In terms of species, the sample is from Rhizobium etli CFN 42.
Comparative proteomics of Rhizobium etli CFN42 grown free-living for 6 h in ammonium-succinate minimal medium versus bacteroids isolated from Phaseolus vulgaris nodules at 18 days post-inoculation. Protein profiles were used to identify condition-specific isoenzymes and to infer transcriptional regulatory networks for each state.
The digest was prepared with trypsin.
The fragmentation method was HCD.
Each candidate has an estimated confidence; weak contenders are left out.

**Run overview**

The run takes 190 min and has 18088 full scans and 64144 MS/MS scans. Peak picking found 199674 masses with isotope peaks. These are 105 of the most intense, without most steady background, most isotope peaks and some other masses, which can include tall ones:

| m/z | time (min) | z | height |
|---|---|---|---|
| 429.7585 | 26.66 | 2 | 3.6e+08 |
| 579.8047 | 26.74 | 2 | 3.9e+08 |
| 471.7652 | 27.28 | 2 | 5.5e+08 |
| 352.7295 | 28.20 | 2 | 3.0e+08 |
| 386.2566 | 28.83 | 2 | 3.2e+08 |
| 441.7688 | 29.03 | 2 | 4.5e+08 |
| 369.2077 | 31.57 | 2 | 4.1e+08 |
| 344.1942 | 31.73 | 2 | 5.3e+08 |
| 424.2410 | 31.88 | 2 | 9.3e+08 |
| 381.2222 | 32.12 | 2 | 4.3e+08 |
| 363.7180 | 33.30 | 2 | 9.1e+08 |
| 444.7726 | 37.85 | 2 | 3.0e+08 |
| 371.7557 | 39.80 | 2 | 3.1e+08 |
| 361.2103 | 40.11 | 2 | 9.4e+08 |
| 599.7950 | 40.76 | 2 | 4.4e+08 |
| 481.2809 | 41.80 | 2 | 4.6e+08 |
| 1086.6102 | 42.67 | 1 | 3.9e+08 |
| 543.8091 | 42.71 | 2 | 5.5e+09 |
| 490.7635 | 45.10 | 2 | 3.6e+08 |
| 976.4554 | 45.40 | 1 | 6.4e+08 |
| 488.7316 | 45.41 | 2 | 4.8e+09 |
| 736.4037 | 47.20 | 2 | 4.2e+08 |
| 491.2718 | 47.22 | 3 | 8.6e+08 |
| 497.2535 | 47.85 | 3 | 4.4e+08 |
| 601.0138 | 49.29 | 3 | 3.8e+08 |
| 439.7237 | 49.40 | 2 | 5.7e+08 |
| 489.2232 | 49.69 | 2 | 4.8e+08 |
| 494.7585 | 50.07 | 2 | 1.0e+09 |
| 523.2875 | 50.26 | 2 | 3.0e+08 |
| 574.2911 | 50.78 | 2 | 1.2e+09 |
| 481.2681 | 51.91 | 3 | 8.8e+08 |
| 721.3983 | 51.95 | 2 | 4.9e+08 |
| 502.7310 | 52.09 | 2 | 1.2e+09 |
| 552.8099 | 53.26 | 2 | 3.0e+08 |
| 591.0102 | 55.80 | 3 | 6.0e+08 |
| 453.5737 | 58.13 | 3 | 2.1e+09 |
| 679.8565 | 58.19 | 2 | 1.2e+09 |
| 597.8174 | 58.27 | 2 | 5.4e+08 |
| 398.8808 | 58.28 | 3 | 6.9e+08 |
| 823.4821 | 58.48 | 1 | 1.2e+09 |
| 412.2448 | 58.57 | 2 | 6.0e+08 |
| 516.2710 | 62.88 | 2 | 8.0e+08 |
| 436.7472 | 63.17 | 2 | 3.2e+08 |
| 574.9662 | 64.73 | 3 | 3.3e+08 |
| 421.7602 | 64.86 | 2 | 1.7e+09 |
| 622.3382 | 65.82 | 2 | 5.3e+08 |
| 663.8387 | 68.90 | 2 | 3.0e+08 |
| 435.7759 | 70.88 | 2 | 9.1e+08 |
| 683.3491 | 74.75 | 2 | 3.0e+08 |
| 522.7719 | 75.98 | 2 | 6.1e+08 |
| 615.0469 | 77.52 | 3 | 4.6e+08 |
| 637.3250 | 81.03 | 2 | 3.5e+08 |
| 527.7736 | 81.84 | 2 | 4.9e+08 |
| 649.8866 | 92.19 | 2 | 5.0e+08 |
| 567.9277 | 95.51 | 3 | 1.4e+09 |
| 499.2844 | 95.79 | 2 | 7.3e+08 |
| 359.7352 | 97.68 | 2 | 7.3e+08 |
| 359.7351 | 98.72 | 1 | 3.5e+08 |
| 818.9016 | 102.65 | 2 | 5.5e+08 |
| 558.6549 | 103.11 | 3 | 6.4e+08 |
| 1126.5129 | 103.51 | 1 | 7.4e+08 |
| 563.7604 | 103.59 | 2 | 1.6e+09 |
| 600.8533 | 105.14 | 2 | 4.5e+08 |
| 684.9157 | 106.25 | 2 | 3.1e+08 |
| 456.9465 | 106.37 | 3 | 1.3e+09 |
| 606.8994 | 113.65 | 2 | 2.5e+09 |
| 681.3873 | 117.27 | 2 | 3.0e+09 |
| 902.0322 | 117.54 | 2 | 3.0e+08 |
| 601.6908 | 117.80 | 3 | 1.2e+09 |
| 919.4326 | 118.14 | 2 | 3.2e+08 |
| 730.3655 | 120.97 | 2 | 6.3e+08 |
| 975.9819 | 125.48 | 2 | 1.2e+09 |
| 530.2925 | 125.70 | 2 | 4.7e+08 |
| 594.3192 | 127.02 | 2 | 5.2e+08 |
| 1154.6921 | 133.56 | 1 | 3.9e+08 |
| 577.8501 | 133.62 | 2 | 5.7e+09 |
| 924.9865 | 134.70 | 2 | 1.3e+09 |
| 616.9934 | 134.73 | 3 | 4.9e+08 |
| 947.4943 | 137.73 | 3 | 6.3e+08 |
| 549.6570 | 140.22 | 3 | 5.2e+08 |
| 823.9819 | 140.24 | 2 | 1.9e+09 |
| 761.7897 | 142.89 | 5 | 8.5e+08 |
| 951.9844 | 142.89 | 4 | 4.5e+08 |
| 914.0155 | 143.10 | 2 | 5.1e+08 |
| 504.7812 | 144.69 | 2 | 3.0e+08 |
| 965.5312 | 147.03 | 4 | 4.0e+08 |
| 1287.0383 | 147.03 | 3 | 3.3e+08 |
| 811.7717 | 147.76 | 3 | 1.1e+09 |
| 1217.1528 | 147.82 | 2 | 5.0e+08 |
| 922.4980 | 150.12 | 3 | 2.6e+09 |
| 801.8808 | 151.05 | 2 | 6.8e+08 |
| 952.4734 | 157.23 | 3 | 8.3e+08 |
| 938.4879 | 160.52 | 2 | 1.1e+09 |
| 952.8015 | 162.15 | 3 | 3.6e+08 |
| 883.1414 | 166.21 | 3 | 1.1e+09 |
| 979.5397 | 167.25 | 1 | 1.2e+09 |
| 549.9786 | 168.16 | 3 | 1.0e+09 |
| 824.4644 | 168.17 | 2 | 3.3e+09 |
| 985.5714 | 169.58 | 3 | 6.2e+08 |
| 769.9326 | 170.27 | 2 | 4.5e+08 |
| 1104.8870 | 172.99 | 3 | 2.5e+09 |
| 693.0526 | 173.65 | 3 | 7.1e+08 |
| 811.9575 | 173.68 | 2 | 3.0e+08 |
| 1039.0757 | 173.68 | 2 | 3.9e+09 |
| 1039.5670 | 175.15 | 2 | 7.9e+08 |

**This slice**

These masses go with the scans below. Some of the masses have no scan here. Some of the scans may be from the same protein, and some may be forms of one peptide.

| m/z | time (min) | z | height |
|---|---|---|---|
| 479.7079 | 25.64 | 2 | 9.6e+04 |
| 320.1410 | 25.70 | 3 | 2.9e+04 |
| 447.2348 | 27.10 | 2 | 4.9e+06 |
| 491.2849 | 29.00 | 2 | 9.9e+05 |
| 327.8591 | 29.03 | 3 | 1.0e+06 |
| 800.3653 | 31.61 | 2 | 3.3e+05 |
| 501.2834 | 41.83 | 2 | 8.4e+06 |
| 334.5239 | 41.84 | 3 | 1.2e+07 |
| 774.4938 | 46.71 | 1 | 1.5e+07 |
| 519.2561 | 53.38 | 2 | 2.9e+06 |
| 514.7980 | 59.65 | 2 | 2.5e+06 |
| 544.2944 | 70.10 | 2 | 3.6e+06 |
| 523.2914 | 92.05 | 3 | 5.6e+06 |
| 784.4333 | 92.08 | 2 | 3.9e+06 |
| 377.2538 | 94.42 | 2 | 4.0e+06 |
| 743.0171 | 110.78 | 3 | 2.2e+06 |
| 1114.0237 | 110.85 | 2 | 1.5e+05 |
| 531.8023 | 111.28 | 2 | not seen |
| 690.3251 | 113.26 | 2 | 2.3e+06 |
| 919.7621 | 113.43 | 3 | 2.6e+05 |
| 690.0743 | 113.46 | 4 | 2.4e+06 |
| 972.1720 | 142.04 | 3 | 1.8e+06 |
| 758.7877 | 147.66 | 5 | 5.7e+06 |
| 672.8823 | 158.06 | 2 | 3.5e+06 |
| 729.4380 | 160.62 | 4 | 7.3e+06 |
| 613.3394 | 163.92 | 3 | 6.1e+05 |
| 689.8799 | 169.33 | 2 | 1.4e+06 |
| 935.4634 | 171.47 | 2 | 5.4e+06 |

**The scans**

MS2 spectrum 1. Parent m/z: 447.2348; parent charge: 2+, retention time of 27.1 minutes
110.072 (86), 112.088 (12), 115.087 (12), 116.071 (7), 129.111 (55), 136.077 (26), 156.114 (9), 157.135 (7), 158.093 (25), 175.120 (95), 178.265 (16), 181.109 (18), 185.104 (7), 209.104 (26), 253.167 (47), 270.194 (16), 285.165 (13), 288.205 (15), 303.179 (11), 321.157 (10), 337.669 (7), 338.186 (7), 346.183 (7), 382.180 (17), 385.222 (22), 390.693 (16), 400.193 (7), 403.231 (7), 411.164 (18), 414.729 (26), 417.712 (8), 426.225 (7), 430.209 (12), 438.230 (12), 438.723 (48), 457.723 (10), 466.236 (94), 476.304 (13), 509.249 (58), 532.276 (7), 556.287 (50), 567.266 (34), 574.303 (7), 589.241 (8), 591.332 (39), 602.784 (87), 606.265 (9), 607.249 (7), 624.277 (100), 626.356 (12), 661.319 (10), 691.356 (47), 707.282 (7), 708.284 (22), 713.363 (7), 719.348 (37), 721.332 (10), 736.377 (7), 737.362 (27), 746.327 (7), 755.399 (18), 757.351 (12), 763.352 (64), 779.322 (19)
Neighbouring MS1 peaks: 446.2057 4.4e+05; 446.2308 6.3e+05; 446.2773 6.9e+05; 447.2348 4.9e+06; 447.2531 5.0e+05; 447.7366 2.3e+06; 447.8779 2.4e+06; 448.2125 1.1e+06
Call: IRDGNYR (confident, 99%)
Annotation: [(175.120, "y1"), (338.186, "y2"), (509.249, "y4"), (624.277, "y5"), (390.693, "y6²⁺"), (270.194, "b2"), (385.222, "b3"), (556.287, "b5"), (719.348, "b6"), (158.093, "y1-NH3"), (321.157, "y2-NH3"), (606.265, "y5-H2O"), (607.249, "y5-NH3"), (763.352, "y6-NH3"), (382.180, "y6-NH3²⁺"), (253.167, "b2-NH3"), (691.356, "a6"), (438.230, "p-H2O²⁺"), (438.723, "p-NH3²⁺"), (112.088, "imm R-NH3"), (136.077, "imm Y")]

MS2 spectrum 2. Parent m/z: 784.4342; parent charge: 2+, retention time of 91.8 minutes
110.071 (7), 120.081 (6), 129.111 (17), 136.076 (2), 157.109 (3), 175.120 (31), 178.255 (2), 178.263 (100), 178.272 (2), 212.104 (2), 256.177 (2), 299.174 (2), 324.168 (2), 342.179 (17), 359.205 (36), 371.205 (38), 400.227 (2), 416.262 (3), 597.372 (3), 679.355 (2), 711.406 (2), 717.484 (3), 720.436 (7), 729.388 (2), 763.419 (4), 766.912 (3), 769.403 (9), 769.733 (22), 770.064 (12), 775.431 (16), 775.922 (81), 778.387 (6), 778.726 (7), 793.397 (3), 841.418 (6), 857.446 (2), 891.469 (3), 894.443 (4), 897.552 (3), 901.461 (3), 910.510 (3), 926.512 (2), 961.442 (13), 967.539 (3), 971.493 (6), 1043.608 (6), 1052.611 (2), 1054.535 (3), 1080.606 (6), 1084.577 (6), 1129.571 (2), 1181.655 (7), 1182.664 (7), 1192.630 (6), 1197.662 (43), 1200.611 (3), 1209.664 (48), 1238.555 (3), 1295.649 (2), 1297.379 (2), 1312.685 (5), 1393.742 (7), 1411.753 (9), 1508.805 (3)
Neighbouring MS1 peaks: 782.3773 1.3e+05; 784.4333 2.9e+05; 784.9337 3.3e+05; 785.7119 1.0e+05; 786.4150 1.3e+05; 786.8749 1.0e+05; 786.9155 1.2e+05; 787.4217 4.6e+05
Call: RVDLLNQAGIEPSR (confident, 99%)
Annotation: [(175.120, "y1"), (359.205, "y3"), (729.388, "y7"), (857.446, "y8"), (971.493, "y9"), (1084.577, "y10"), (1197.662, "y11"), (1312.685, "y12"), (1411.753, "y13"), (256.177, "b2"), (371.205, "b3"), (597.372, "b5"), (711.406, "b6"), (910.510, "b8"), (967.539, "b9"), (1080.606, "b10"), (1209.664, "b11"), (1393.742, "b13"), (157.109, "y1-H2O"), (342.179, "y3-NH3"), (1295.649, "y12-NH3"), (1192.630, "b11-NH3"), (129.111, "a1"), (775.431, "p-H2O²⁺"), (775.922, "p-NH3²⁺")]

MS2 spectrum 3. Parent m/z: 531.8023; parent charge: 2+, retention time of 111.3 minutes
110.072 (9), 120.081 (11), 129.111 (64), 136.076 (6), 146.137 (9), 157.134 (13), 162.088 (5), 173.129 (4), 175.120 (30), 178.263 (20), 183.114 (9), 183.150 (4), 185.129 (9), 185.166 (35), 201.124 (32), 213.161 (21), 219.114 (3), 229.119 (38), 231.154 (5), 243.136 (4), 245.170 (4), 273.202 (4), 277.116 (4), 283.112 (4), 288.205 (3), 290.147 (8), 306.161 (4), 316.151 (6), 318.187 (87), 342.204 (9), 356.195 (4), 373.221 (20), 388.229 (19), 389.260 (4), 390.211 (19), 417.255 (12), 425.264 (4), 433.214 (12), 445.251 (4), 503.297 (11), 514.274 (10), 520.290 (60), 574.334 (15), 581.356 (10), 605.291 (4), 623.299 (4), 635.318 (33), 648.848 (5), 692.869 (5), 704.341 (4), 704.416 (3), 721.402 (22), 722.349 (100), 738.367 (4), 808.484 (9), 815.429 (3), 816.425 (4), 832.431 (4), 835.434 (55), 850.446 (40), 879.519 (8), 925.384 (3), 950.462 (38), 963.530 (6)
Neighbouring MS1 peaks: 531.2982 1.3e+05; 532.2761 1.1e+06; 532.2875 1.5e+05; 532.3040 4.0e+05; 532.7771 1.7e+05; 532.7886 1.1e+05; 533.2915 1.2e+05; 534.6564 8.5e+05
Call: VLEFAIGTGR (confident, 99%)
Annotation: [(175.120, "y1"), (390.211, "y4"), (503.297, "y5"), (574.334, "y6"), (721.402, "y7"), (850.446, "y8"), (963.530, "y9"), (213.161, "b2"), (342.204, "b3"), (832.431, "y8-H2O"), (185.166, "a2"), (120.081, "imm F")]

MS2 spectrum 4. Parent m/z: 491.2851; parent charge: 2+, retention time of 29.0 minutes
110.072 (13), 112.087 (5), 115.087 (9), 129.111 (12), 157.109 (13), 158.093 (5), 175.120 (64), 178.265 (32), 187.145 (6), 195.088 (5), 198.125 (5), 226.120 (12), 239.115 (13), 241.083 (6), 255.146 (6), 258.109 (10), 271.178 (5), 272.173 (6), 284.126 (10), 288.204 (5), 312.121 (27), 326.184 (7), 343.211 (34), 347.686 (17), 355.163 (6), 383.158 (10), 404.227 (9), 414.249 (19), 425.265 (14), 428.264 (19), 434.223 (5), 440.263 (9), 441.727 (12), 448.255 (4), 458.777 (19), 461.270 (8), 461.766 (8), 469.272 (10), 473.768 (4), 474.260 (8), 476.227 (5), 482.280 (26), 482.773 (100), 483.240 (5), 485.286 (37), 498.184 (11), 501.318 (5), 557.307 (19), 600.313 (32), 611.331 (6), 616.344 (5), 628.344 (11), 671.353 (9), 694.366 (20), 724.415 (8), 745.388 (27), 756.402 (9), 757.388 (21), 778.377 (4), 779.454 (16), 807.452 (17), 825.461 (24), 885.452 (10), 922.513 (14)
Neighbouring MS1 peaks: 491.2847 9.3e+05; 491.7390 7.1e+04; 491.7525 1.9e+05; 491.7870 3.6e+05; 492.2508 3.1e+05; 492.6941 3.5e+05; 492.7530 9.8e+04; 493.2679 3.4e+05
Call: RTLGEHIR (confident, 99%)
Annotation: [(175.120, "y1"), (288.204, "y2"), (425.265, "y3"), (611.331, "y5"), (724.415, "y6"), (825.461, "y7"), (428.264, "b4"), (557.307, "b5"), (694.366, "b6"), (347.686, "b6²⁺"), (807.452, "b7"), (404.227, "b7²⁺"), (157.109, "y1-H2O"), (158.093, "y1-NH3"), (271.178, "y2-NH3"), (779.454, "a7"), (482.280, "p-H2O²⁺"), (482.773, "p-NH3²⁺"), (110.072, "imm H"), (112.087, "imm R-NH3")]

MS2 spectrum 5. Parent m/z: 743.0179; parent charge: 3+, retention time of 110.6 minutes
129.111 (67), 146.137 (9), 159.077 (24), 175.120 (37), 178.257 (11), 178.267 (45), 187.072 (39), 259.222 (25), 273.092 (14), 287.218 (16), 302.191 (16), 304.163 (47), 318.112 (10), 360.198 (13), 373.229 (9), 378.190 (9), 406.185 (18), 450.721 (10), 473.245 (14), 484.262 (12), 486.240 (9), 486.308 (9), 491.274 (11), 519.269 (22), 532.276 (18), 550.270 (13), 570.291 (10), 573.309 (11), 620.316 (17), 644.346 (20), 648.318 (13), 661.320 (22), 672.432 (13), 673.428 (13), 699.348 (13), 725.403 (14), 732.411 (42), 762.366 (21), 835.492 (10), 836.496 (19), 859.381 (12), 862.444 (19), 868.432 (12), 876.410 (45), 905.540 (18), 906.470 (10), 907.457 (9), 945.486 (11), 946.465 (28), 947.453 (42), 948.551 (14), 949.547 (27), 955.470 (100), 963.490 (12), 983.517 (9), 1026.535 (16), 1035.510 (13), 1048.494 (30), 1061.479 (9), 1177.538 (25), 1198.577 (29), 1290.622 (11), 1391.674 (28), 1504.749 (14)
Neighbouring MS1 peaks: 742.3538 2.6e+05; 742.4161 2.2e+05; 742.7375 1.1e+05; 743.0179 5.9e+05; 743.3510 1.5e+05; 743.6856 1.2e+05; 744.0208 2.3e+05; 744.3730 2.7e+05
Call: DAMPGGGHLTIETANTELDER (confident, 99%)
Annotation: [(175.120, "y1"), (304.163, "y2"), (532.276, "y4"), (661.320, "y5"), (762.366, "y6"), (876.410, "y7"), (947.453, "y8"), (1048.494, "y9"), (1177.538, "y10"), (1290.622, "y11"), (1391.674, "y12"), (1504.749, "y13"), (955.470, "y18²⁺"), (187.072, "b2"), (318.112, "b3"), (859.381, "y7-NH3"), (946.465, "y18-H2O²⁺"), (159.077, "a2"), (406.185, "internal PGGGH"), (519.269, "internal PGGGHL")]

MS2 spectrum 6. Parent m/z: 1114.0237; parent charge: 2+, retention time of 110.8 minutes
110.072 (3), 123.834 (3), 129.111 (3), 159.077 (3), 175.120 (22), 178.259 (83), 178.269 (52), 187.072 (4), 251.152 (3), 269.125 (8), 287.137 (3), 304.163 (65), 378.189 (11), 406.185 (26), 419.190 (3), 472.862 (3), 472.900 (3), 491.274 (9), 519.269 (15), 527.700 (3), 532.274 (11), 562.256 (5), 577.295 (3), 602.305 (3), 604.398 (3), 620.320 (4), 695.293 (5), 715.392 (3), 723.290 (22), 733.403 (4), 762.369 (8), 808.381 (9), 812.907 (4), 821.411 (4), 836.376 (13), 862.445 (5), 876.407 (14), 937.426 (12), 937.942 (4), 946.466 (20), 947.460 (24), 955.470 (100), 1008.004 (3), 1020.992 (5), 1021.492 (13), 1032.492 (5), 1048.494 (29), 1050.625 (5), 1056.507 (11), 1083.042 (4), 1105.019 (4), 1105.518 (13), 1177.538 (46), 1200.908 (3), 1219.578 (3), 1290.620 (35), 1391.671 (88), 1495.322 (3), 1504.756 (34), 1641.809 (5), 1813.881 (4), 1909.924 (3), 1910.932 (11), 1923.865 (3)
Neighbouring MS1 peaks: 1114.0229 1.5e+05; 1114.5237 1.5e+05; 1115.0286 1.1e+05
The same neutral mass as scan 5, at another charge and at about the same time. The peaks in common include that scan's y6, y7, y9, y10, y11, y12, y13 and y18²⁺.
Call: DAMPGGGHLTIETANTELDER (confident, 99%)
Annotation: [(175.120, "y1"), (304.163, "y2"), (419.190, "y3"), (532.274, "y4"), (762.369, "y6"), (876.407, "y7"), (1048.494, "y9"), (1177.538, "y10"), (1290.620, "y11"), (1391.671, "y12"), (1504.756, "y13"), (1641.809, "y14"), (821.411, "y14²⁺"), (1909.924, "y18"), (955.470, "y18²⁺"), (1020.992, "y19²⁺"), (1056.507, "y20²⁺"), (187.072, "b2"), (723.290, "b8"), (836.376, "b9"), (937.426, "b10"), (1923.865, "b19"), (287.137, "y2-NH3"), (946.466, "y18-H2O²⁺"), (1032.492, "b11-H2O"), (159.077, "a2"), (695.293, "a8"), (808.381, "a9"), (1105.019, "p-H2O²⁺"), (1105.518, "p-NH3²⁺"), (251.152, "internal HL"), (269.125, "internal PGGG"), (406.185, "internal PGGGH"), (519.269, "internal PGGGHL"), (110.072, "imm H")]

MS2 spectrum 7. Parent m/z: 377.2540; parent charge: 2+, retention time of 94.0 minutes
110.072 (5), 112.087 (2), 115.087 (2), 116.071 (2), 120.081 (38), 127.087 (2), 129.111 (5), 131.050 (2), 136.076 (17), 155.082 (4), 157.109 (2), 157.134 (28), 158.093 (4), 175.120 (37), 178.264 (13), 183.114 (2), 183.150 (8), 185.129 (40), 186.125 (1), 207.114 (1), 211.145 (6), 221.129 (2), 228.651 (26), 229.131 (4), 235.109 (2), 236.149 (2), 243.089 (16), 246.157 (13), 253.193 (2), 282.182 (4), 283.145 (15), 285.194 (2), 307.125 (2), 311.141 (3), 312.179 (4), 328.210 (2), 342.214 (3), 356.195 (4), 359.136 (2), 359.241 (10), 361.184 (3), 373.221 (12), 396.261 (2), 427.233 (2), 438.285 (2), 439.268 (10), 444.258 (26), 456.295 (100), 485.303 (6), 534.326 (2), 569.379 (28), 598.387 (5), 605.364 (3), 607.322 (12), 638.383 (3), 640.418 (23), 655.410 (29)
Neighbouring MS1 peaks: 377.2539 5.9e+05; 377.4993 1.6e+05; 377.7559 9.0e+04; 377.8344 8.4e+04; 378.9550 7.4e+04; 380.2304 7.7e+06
Call: LALPLAR (fairly confident, 95%); or IALPLAR (doubtful, 5%)
Annotation (first sequence): [(175.120, "y1"), (246.157, "y2"), (359.241, "y3"), (456.295, "y4"), (228.651, "y4²⁺"), (569.379, "y5"), (285.194, "y5²⁺"), (640.418, "y6"), (185.129, "b2"), (157.109, "y1-H2O"), (158.093, "y1-NH3"), (229.131, "y2-NH3"), (342.214, "y3-NH3"), (438.285, "y4-H2O"), (439.268, "y4-NH3"), (157.134, "a2"), (183.150, "internal LP-CO"), (211.145, "internal LP"), (282.182, "internal ALP"), (112.087, "imm R-NH3")]

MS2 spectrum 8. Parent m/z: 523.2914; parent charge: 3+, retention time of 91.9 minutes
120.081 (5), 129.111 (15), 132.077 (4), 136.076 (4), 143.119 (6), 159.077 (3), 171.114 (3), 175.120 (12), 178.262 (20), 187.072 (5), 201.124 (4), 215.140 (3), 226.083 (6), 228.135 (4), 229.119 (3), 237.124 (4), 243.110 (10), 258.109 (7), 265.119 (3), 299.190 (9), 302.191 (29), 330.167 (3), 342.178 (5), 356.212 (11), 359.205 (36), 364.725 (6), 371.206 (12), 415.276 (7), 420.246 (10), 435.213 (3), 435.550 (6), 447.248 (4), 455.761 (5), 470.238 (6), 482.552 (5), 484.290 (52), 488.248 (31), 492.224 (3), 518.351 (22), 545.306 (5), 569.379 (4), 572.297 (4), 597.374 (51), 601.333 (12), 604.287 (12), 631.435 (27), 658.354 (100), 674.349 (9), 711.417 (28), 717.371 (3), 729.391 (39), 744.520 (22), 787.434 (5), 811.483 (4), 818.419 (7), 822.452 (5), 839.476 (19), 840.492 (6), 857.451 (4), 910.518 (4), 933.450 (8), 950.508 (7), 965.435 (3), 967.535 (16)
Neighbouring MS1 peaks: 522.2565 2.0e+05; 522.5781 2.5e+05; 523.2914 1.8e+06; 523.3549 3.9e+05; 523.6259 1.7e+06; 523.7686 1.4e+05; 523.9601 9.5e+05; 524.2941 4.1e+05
Same neutral mass as scan 2, in a different charge state and at about the same time. Shared peaks include that scan's b5, b6, b8, b9, y1, y3, y7 and y8.
Call: RVDLLNQAGIEPSR (confident, 99%)
Annotation: [(175.120, "y1"), (359.205, "y3"), (488.248, "y4"), (601.333, "y5"), (658.354, "y6"), (729.391, "y7"), (857.451, "y8"), (371.206, "b3"), (484.290, "b4"), (597.374, "b5"), (299.190, "b5²⁺"), (711.417, "b6"), (356.212, "b6²⁺"), (839.476, "b7"), (420.246, "b7²⁺"), (910.518, "b8"), (455.761, "b8²⁺"), (967.535, "b9"), (342.178, "y3-NH3"), (470.238, "y4-H2O"), (822.452, "b7-NH3"), (447.248, "b8-NH3²⁺"), (950.508, "b9-NH3"), (569.379, "a5"), (811.483, "a7"), (143.119, "internal GI-CO"), (171.114, "internal GI"), (201.124, "internal DL-CO"), (228.135, "internal LN"), (229.119, "internal DL"), (243.110, "internal NQ")]

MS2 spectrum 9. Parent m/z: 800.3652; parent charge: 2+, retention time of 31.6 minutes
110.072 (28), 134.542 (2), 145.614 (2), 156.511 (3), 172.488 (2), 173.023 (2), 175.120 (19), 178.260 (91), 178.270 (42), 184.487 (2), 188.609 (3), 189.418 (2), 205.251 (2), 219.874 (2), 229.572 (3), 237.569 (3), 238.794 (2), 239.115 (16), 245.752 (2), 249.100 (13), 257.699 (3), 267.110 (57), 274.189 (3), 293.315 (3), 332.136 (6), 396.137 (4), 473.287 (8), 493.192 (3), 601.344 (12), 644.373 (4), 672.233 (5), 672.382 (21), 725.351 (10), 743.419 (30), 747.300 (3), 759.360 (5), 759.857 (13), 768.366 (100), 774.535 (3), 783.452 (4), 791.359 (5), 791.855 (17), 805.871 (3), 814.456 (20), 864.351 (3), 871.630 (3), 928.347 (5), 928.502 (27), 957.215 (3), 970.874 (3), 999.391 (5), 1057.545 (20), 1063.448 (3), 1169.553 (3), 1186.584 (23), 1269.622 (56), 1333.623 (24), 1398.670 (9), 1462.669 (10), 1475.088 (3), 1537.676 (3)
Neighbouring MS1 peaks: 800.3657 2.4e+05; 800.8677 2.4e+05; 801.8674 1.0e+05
Call: HEM(+15.99)EENAAAQAQVR (confident, 99%)
Annotation: [(175.120, "y1"), (274.189, "y2"), (473.287, "y4"), (601.344, "y5"), (672.382, "y6"), (743.419, "y7"), (814.456, "y8"), (928.502, "y9"), (1057.545, "y10"), (1186.584, "y11"), (1333.623, "y12"), (1462.669, "y13"), (267.110, "b2"), (672.233, "b5"), (928.347, "b8"), (999.391, "b9"), (1169.553, "y11-NH3"), (1269.622, "y12-CH4SO"), (1398.670, "y13-CH4SO"), (249.100, "b2-H2O"), (396.137, "b3-H2O"), (864.351, "b8-CH4SO"), (1063.448, "b10-CH4SO"), (239.115, "a2"), (768.366, "p-CH4SO²⁺"), (791.359, "p-H2O²⁺"), (791.855, "p-NH3²⁺"), (110.072, "imm H")]

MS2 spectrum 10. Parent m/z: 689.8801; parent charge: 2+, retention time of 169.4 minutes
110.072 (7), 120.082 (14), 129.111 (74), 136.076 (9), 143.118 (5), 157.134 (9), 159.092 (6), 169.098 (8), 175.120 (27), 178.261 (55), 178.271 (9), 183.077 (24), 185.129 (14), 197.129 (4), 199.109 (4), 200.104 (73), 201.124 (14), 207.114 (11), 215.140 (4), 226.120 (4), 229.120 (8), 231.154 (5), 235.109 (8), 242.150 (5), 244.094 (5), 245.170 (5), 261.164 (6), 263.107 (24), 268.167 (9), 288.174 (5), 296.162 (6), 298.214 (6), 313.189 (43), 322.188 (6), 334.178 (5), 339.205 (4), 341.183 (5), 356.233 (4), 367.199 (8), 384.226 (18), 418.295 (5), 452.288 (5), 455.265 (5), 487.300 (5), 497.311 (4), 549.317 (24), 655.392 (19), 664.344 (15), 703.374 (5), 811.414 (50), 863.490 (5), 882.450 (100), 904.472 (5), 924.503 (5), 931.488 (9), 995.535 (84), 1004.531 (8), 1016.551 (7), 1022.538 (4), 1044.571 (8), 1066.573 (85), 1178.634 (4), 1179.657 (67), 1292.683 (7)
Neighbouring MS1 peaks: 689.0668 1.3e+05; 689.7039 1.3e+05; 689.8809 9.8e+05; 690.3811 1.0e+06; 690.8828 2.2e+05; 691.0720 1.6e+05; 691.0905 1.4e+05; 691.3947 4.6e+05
Call: AQLALAFDNLFR (confident, 99%)
Annotation: [(175.120, "y1"), (322.188, "y2"), (549.317, "y4"), (664.344, "y5"), (811.414, "y6"), (882.450, "y7"), (995.535, "y8"), (1066.573, "y9"), (1179.657, "y10"), (200.104, "b2"), (313.189, "b3"), (384.226, "b4"), (497.311, "b5"), (183.077, "b2-NH3"), (296.162, "b3-NH3"), (367.199, "b4-NH3"), (356.233, "a4"), (157.134, "internal LA-CO"), (185.129, "internal LA"), (242.150, "internal QL"), (298.214, "internal LAL"), (120.082, "imm F")]

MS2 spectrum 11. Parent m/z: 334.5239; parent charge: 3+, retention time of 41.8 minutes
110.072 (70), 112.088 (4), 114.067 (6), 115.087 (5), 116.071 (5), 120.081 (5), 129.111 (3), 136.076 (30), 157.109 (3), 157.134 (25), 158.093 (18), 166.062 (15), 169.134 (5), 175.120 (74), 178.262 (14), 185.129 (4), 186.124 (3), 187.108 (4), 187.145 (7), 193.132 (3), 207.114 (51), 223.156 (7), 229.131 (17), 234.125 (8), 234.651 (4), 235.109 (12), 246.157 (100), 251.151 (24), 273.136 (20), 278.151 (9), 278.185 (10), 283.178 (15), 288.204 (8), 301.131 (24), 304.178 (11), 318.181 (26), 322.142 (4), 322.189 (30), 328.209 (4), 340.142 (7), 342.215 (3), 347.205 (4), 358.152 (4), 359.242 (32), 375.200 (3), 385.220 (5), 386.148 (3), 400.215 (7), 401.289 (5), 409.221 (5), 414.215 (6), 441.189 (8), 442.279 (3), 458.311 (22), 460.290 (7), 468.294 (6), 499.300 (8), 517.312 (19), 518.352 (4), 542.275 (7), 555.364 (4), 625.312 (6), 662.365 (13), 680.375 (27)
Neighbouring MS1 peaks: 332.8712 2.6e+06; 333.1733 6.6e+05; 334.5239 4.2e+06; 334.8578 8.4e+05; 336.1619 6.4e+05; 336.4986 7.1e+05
Call: AIHYGTIAR (confident, 99%)
Annotation: [(175.120, "y1"), (246.157, "y2"), (359.242, "y3"), (460.290, "y4"), (517.312, "y5"), (680.375, "y6"), (409.221, "y7²⁺"), (185.129, "b2"), (322.189, "b3"), (542.275, "b5"), (157.109, "y1-H2O"), (158.093, "y1-NH3"), (229.131, "y2-NH3"), (342.215, "y3-NH3"), (442.279, "y4-H2O"), (499.300, "y5-H2O"), (662.365, "y6-H2O"), (400.215, "y7-H2O²⁺"), (304.178, "b3-H2O"), (234.125, "b4-H2O²⁺"), (625.312, "b6-H2O"), (157.134, "a2"), (223.156, "internal IH-CO"), (251.151, "internal IH"), (273.136, "internal HY-CO"), (301.131, "internal HY"), (322.142, "internal YGT"), (358.152, "internal HYG"), (414.215, "internal IHY"), (110.072, "imm H"), (112.088, "imm R-NH3"), (136.076, "imm Y")]

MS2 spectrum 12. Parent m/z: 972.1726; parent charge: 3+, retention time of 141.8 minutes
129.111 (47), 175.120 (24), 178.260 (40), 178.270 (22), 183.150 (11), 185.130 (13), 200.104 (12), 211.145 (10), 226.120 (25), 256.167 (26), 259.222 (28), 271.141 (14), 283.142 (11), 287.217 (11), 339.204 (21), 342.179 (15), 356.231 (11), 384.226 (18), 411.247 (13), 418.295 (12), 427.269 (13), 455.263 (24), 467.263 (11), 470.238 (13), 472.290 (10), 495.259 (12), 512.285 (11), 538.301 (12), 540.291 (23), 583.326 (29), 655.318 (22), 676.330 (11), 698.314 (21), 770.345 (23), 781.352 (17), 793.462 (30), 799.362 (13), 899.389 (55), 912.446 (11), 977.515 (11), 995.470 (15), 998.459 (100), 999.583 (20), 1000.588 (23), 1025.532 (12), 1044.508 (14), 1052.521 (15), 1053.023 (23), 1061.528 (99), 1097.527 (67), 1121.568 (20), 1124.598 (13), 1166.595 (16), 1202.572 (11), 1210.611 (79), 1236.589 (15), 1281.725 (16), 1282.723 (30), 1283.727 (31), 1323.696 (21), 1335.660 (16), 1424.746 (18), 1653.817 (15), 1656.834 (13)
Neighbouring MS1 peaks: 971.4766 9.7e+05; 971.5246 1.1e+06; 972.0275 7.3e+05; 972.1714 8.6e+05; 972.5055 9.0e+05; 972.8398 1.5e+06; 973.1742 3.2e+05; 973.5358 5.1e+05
Call: LAAAGAQPIPQGSVNDTILVVEDDEHVR (tentative, 50%); or LAAAGAQPLPQGSVNDTILVVEDDEHVR (tentative, 50%)
Annotation (first sequence): [(175.120, "y1"), (411.247, "y3"), (540.291, "y4"), (655.318, "y5"), (770.345, "y6"), (899.389, "y7"), (998.459, "y8"), (1097.527, "y9"), (1210.611, "y10"), (1323.696, "y11"), (1424.746, "y12"), (1653.817, "y14"), (1061.528, "y19²⁺"), (1166.595, "y21²⁺"), (185.130, "b2"), (256.167, "b3"), (384.226, "b5"), (455.263, "b6"), (583.326, "b7"), (793.462, "b9"), (1052.521, "y19-H2O²⁺"), (1053.023, "y19-NH3²⁺"), (356.231, "a5"), (427.269, "a6"), (183.150, "internal PI-CO"), (200.104, "internal AQ"), (211.145, "internal PI"), (226.120, "internal QP"), (271.141, "internal AAAG"), (283.142, "internal PQG"), (339.204, "internal QPI")]

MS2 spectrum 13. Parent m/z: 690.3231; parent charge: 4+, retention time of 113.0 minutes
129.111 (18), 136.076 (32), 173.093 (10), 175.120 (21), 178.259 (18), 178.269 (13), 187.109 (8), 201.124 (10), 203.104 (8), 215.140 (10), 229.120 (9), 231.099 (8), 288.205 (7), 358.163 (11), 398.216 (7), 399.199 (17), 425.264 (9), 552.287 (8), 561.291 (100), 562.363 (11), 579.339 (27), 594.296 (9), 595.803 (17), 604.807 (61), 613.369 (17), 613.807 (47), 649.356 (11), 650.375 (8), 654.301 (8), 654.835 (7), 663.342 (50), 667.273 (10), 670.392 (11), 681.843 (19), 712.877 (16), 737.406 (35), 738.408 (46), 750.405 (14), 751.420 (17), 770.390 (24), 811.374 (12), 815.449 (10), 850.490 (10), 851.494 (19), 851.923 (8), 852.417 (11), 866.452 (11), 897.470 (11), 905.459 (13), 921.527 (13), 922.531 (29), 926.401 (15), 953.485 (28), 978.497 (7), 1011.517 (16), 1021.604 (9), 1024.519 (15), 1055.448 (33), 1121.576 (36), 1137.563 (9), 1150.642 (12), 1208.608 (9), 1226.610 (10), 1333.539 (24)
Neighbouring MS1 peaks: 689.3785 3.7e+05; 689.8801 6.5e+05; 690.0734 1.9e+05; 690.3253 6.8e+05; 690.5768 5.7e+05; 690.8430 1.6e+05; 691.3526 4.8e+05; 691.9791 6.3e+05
Call: TETHWGVDEYDVVSQNFTSHHIR at M+1 (confident, 99%)
Annotation: [(175.120, "y1"), (288.205, "y2"), (425.264, "y3"), (649.356, "y5"), (750.405, "y6"), (897.470, "y7"), (1011.517, "y8"), (1226.610, "y10"), (613.807, "y10²⁺"), (663.342, "y11²⁺"), (712.877, "y12²⁺"), (770.390, "y13²⁺"), (851.923, "y14²⁺"), (231.099, "b2"), (811.374, "b7"), (926.401, "b8"), (1055.448, "b9"), (1333.539, "b11"), (667.273, "b11²⁺"), (561.291, "y9-H2O²⁺"), (1208.608, "y10-H2O"), (604.807, "y10-H2O²⁺"), (654.835, "y11-NH3²⁺"), (203.104, "a2"), (187.109, "internal VS"), (136.076, "imm Y")]

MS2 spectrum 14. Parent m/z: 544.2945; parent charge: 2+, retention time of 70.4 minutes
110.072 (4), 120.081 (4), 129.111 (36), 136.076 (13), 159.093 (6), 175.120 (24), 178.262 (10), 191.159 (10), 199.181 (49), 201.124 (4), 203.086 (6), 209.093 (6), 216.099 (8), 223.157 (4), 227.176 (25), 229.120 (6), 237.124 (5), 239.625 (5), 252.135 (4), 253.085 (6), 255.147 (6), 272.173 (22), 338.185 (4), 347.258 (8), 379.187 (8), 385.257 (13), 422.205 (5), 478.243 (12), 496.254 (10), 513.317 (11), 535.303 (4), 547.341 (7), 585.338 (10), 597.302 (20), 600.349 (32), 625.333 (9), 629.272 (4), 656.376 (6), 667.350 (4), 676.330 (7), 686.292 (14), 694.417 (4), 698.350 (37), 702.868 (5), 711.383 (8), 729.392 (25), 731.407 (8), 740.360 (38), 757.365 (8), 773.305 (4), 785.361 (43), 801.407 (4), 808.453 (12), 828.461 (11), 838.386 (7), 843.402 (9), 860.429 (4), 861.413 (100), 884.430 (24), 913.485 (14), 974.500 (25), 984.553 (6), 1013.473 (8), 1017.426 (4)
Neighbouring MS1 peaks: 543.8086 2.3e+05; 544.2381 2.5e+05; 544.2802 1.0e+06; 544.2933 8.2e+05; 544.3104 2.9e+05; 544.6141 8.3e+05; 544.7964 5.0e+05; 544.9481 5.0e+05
Call: ILYTTGYTR (confident, 99%)
Annotation: [(175.120, "y1"), (496.254, "y4"), (597.302, "y5"), (698.350, "y6"), (861.413, "y7"), (974.500, "y8"), (227.176, "b2"), (422.205, "y3-NH3"), (478.243, "y4-H2O"), (239.625, "y4-H2O²⁺"), (843.402, "y7-H2O"), (199.181, "a2"), (136.076, "imm Y")]

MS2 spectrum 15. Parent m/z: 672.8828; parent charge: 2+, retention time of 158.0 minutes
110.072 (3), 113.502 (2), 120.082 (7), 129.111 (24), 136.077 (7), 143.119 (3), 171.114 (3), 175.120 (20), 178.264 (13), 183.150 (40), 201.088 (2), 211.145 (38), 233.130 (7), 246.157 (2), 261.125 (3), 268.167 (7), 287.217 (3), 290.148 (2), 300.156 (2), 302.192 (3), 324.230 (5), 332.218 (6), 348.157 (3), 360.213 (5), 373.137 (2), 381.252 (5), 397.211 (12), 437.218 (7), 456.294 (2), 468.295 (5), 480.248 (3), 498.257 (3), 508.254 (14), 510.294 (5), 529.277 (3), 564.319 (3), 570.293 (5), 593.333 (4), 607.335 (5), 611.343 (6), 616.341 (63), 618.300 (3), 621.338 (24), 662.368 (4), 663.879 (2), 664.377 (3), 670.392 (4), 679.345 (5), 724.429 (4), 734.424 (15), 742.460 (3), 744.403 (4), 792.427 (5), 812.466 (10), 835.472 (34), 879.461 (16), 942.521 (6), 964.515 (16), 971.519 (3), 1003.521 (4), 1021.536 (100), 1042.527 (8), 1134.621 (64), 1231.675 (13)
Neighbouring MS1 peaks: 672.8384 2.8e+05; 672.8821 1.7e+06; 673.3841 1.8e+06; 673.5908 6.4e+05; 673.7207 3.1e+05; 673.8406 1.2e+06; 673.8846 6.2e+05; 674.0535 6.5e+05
Call: LPLGETILAFDR (confident, 99%)
Annotation: [(175.120, "y1"), (290.148, "y2"), (437.218, "y3"), (508.254, "y4"), (621.338, "y5"), (734.424, "y6"), (835.472, "y7"), (964.515, "y8"), (1021.536, "y9"), (1134.621, "y10"), (1231.675, "y11"), (616.341, "y11²⁺"), (211.145, "b2"), (324.230, "b3"), (381.252, "b4"), (510.294, "b5"), (611.343, "b6"), (724.429, "b7"), (1003.521, "y9-H2O"), (607.335, "y11-H2O²⁺"), (593.333, "b6-H2O"), (183.150, "a2"), (663.879, "p-H2O²⁺"), (143.119, "internal LG-CO"), (171.114, "internal LG"), (268.167, "internal PLG"), (300.156, "internal LGE"), (397.211, "internal PLGE"), (498.257, "internal PLGET"), (120.082, "imm F"), (664.377, "p-H2O²⁺ isotope")]

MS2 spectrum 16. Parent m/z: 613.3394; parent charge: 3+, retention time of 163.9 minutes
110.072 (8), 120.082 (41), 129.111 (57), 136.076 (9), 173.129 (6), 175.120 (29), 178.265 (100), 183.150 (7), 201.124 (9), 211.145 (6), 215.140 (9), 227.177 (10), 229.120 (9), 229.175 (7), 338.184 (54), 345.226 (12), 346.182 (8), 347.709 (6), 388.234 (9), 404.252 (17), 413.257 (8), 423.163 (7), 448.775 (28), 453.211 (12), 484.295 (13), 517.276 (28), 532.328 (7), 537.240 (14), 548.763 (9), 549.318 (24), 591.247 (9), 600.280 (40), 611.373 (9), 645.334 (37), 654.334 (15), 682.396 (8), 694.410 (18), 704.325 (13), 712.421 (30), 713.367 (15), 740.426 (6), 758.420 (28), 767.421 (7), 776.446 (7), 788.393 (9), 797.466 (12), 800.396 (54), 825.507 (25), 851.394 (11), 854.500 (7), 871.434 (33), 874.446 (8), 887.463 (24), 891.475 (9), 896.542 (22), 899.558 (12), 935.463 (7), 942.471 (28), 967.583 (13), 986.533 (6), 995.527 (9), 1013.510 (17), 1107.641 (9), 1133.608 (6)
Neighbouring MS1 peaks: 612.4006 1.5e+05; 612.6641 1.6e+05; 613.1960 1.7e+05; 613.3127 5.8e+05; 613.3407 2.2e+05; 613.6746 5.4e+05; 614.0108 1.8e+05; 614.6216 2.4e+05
Call: LRPMLTLAAASLFDYR (confident, 99%)
Annotation: [(175.120, "y1"), (338.184, "y2"), (453.211, "y3"), (600.280, "y4"), (713.367, "y5"), (800.396, "y6"), (871.434, "y7"), (942.471, "y8"), (1013.510, "y9"), (611.373, "b5"), (712.421, "b6"), (825.507, "b7"), (413.257, "b7²⁺"), (896.542, "b8"), (448.775, "b8²⁺"), (967.583, "b9"), (484.295, "b9²⁺"), (694.410, "b6-H2O"), (347.709, "b6-H2O²⁺"), (404.252, "b7-H2O²⁺"), (1107.641, "b11-H2O"), (173.129, "internal SL-CO"), (201.124, "internal SL"), (215.140, "internal LT"), (346.182, "internal MLT"), (120.082, "imm F"), (136.076, "imm Y")]

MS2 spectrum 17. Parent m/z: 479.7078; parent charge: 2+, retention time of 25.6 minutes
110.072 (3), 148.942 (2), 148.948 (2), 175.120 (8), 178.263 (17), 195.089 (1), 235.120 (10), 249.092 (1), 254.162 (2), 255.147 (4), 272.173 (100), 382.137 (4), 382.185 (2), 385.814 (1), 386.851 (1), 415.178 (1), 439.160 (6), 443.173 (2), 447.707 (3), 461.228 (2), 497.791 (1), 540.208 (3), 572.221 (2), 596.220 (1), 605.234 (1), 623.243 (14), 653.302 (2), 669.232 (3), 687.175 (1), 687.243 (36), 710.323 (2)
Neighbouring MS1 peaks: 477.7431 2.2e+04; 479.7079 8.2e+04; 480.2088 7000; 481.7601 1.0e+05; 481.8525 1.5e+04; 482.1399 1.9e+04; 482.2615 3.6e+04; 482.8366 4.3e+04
Call: M(+15.99)TGHEDPR (confident, 99%)
Annotation: [(175.120, "y1"), (272.173, "y2"), (653.302, "y5"), (710.323, "y6"), (249.092, "b2"), (443.173, "b4"), (572.221, "b5"), (687.243, "b6"), (254.162, "y2-H2O"), (255.147, "y2-NH3"), (623.243, "b6-CH4SO"), (669.232, "b6-H2O"), (415.178, "a4"), (447.707, "p-CH4SO²⁺"), (195.089, "internal GH"), (382.137, "internal HED"), (439.160, "internal GHED"), (110.072, "imm H")]

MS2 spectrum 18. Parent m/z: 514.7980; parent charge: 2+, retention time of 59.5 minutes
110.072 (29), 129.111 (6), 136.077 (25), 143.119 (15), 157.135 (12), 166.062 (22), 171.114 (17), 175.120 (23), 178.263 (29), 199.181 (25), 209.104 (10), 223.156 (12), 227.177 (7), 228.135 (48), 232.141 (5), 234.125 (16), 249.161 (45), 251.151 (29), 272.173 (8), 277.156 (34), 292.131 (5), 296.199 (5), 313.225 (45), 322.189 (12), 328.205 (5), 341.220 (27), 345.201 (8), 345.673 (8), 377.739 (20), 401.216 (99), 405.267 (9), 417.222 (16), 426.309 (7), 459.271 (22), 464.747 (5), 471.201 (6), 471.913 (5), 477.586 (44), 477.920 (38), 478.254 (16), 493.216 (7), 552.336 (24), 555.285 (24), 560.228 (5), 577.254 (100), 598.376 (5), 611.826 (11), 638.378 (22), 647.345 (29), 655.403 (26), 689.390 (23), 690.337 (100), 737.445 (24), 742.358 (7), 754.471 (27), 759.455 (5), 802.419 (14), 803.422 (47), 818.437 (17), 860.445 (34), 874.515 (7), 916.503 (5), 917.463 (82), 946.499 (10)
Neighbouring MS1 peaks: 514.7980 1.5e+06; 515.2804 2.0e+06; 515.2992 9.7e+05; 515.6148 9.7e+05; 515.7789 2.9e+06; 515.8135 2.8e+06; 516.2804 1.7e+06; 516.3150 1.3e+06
Call: LLNSLQNAR (leaning, 80%)
Annotation: [(175.120, "y1"), (802.419, "y7"), (227.177, "b2"), (341.220, "b3"), (199.181, "a2"), (313.225, "a3")]

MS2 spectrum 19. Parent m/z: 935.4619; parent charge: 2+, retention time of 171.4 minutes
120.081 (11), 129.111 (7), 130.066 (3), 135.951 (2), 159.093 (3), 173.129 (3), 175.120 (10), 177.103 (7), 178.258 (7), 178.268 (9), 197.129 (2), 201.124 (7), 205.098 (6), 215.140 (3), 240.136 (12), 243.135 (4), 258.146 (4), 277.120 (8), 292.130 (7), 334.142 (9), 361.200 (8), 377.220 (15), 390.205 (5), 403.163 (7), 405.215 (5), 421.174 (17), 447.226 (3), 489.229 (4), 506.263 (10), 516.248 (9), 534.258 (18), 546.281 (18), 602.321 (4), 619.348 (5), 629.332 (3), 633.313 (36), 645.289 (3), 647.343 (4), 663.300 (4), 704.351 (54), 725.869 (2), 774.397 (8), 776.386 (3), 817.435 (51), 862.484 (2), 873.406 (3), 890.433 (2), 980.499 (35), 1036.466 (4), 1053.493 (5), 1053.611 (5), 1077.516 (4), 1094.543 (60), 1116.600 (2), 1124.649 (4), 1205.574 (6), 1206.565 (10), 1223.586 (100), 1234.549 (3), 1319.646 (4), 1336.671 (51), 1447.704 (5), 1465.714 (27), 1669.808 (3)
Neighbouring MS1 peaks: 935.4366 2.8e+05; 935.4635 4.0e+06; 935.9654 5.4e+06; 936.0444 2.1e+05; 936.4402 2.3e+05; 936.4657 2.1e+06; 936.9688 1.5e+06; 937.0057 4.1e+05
Call: LSGFEIENYLASGQWR (confident, 99%)
Annotation: [(175.120, "y1"), (361.200, "y2"), (546.281, "y4"), (633.313, "y5"), (704.351, "y6"), (817.435, "y7"), (980.499, "y8"), (1094.543, "y9"), (1223.586, "y10"), (1336.671, "y11"), (1465.714, "y12"), (1669.808, "y14"), (201.124, "b2"), (258.146, "b3"), (405.215, "b4"), (534.258, "b5"), (647.343, "b6"), (776.386, "b7"), (890.433, "b8"), (1053.493, "b9"), (1077.516, "y9-NH3"), (1205.574, "y10-H2O"), (1206.565, "y10-NH3"), (1319.646, "y11-NH3"), (1447.704, "y12-H2O"), (240.136, "b3-H2O"), (516.248, "b5-H2O"), (629.332, "b6-H2O"), (873.406, "b8-NH3"), (1036.466, "b9-NH3"), (173.129, "a2"), (377.220, "a4"), (506.263, "a5"), (619.348, "a6"), (177.103, "internal GF-CO"), (205.098, "internal GF"), (215.140, "internal EI-CO"), (243.135, "internal EI"), (277.120, "internal FE"), (292.130, "internal SGF"), (334.142, "internal GFE"), (390.205, "internal FEI"), (421.174, "internal SGFE"), (447.226, "internal GFEI"), (120.081, "imm F"), (159.093, "imm W")]

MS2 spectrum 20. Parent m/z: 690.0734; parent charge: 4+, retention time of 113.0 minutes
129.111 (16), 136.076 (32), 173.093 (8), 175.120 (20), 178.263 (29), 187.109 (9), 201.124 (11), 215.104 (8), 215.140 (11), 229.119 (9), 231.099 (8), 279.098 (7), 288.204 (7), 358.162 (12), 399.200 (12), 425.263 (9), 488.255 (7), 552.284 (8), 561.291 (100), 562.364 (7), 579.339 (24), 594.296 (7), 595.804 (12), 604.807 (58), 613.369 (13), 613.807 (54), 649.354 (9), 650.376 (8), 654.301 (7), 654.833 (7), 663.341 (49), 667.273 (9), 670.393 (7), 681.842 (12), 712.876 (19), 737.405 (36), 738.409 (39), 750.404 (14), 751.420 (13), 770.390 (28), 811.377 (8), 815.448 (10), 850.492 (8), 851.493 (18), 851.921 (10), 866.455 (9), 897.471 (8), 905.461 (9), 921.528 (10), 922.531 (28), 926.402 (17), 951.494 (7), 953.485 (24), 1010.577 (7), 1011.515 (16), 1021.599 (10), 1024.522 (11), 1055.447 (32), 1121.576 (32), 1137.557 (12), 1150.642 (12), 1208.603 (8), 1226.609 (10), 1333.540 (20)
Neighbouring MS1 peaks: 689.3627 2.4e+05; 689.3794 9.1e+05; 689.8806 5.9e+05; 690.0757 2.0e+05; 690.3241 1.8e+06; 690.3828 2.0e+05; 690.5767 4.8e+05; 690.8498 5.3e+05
Call: TETHWGVDEYDVVSQNFTSHHIR (confident, 99%)
Annotation: [(175.120, "y1"), (288.204, "y2"), (425.263, "y3"), (649.354, "y5"), (750.404, "y6"), (897.471, "y7"), (1011.515, "y8"), (1226.609, "y10"), (613.807, "y10²⁺"), (663.341, "y11²⁺"), (712.876, "y12²⁺"), (770.390, "y13²⁺"), (851.921, "y14²⁺"), (231.099, "b2"), (811.377, "b7"), (926.402, "b8"), (1055.447, "b9"), (1333.540, "b11"), (667.273, "b11²⁺"), (561.291, "y9-H2O²⁺"), (1208.603, "y10-H2O"), (604.807, "y10-H2O²⁺"), (654.833, "y11-NH3²⁺"), (187.109, "internal VS"), (215.104, "internal VD"), (279.098, "internal YD"), (136.076, "imm Y")]

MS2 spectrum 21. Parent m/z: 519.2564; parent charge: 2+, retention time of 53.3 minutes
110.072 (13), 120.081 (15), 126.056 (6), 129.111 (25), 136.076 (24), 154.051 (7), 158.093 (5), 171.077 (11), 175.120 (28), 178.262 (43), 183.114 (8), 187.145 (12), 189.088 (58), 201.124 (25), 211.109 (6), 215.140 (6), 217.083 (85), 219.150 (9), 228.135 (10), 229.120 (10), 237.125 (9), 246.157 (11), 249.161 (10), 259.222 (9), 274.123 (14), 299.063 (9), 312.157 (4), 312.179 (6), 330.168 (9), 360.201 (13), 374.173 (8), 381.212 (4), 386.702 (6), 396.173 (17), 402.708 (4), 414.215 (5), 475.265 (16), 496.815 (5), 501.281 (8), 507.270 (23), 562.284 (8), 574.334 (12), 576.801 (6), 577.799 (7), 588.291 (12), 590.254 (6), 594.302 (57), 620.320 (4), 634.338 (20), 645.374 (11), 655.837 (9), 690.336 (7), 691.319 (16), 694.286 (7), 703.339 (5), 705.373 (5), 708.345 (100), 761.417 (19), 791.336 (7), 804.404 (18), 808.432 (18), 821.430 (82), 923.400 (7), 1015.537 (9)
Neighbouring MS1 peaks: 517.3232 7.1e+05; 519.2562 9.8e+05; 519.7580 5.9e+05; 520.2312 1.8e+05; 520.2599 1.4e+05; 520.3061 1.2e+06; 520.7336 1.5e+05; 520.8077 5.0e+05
Call: SELNSFNAR (confident, 99%)
Annotation: [(175.120, "y1"), (246.157, "y2"), (360.201, "y3"), (507.270, "y4"), (594.302, "y5"), (708.345, "y6"), (821.430, "y7"), (217.083, "b2"), (330.168, "b3"), (158.093, "y1-NH3"), (690.336, "y6-H2O"), (691.319, "y6-NH3"), (804.404, "y7-NH3"), (402.708, "y7-NH3²⁺"), (312.157, "b3-H2O"), (189.088, "a2"), (228.135, "internal LN"), (120.081, "imm F")]

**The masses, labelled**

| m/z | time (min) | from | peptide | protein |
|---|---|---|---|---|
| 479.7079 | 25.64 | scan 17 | M(+15.99)TGHEDPR | histidine kinase (Q2K9Z7) |
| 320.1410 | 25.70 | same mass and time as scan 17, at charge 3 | M(+15.99)TGHEDPR | histidine kinase (Q2K9Z7) |
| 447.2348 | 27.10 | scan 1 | IRDGNYR | Probable methyltransferase protein (Q2K0E9) |
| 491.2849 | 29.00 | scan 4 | RTLGEHIR | histidine kinase (Q2K9Z7) |
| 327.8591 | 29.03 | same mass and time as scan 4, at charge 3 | RTLGEHIR | histidine kinase (Q2K9Z7) |
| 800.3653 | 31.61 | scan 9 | HEM(+15.99)EENAAAQAQVR | histidine kinase (Q2K9Z7) |
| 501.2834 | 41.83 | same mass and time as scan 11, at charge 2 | AIHYGTIAR | ispB |
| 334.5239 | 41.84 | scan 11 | AIHYGTIAR | ispB |
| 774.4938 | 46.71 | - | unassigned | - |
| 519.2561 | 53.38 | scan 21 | SELNSFNAR | histidine kinase (Q2K9Z7) |
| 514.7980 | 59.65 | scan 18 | LLNSLQNAR (uncertain) | histidine kinase (Q2K9Z7), if the peptide is right |
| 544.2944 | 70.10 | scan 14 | ILYTTGYTR | histidine kinase (Q2K9Z7) |
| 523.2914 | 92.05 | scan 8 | RVDLLNQAGIEPSR | RHE_CH00585 |
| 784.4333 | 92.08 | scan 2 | RVDLLNQAGIEPSR | RHE_CH00585 |
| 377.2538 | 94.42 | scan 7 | LALPLAR | Probable methyltransferase protein (Q2K0E9) |
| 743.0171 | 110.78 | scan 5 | DAMPGGGHLTIETANTELDER | histidine kinase (Q2K9Z7) |
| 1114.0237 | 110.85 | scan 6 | DAMPGGGHLTIETANTELDER | histidine kinase (Q2K9Z7) |
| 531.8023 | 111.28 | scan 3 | VLEFAIGTGR | Probable methyltransferase protein (Q2K0E9) |
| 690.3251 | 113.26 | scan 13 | TETHWGVDEYDVVSQNFTSHHIR at M+1 | Probable methyltransferase protein (Q2K0E9) |
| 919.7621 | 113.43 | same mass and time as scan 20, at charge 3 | TETHWGVDEYDVVSQNFTSHHIR | Probable methyltransferase protein (Q2K0E9) |
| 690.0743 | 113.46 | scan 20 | TETHWGVDEYDVVSQNFTSHHIR | Probable methyltransferase protein (Q2K0E9) |
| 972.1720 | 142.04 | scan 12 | LAAAGAQPIPQGSVNDTILVVEDDEHVR (I or L uncertain) | histidine kinase (Q2K9Z7) |
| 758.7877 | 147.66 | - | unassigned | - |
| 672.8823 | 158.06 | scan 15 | LPLGETILAFDR | Probable methyltransferase protein (Q2K0E9) |
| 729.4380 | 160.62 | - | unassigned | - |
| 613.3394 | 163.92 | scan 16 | LRPMLTLAAASLFDYR | ispB |
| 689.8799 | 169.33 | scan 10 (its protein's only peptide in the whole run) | AQLALAFDNLFR | dapAf1 (rests on one peptide) |
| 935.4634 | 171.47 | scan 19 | LSGFEIENYLASGQWR | RHE_CH00585 |

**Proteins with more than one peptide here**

- Scans 1, 3, 7, 13, 15 and 20: 5 peptides of Probable methyltransferase protein (RHE_PE00158, Q2K0E9). These scans cover residues 69-85 and 176-217 of its 270 residues.
- Scans 2, 8 and 19: 2 peptides of dTTP/UTP pyrophosphatase (RHE_CH00585, Q2KCN4). These scans cover residues 16-29 and 139-154 of its 206 residues.
- Scans 4, 5, 6, 9, 12, 14, 17 and 21: 7 peptides of histidine kinase (RHE_CH01536, Q2K9Z7). These scans cover residues 125-133, 147-160, 197-204, 255-262, 294-314, 406-433 and 496-504 of its 548 residues. Scan 18 may belong here too.
- Scans 11 and 16: 2 peptides of Octaprenyl diphosphate synthase (ispB, Q2KBV0). These scans cover residues 69-84 and 311-319 of its 346 residues.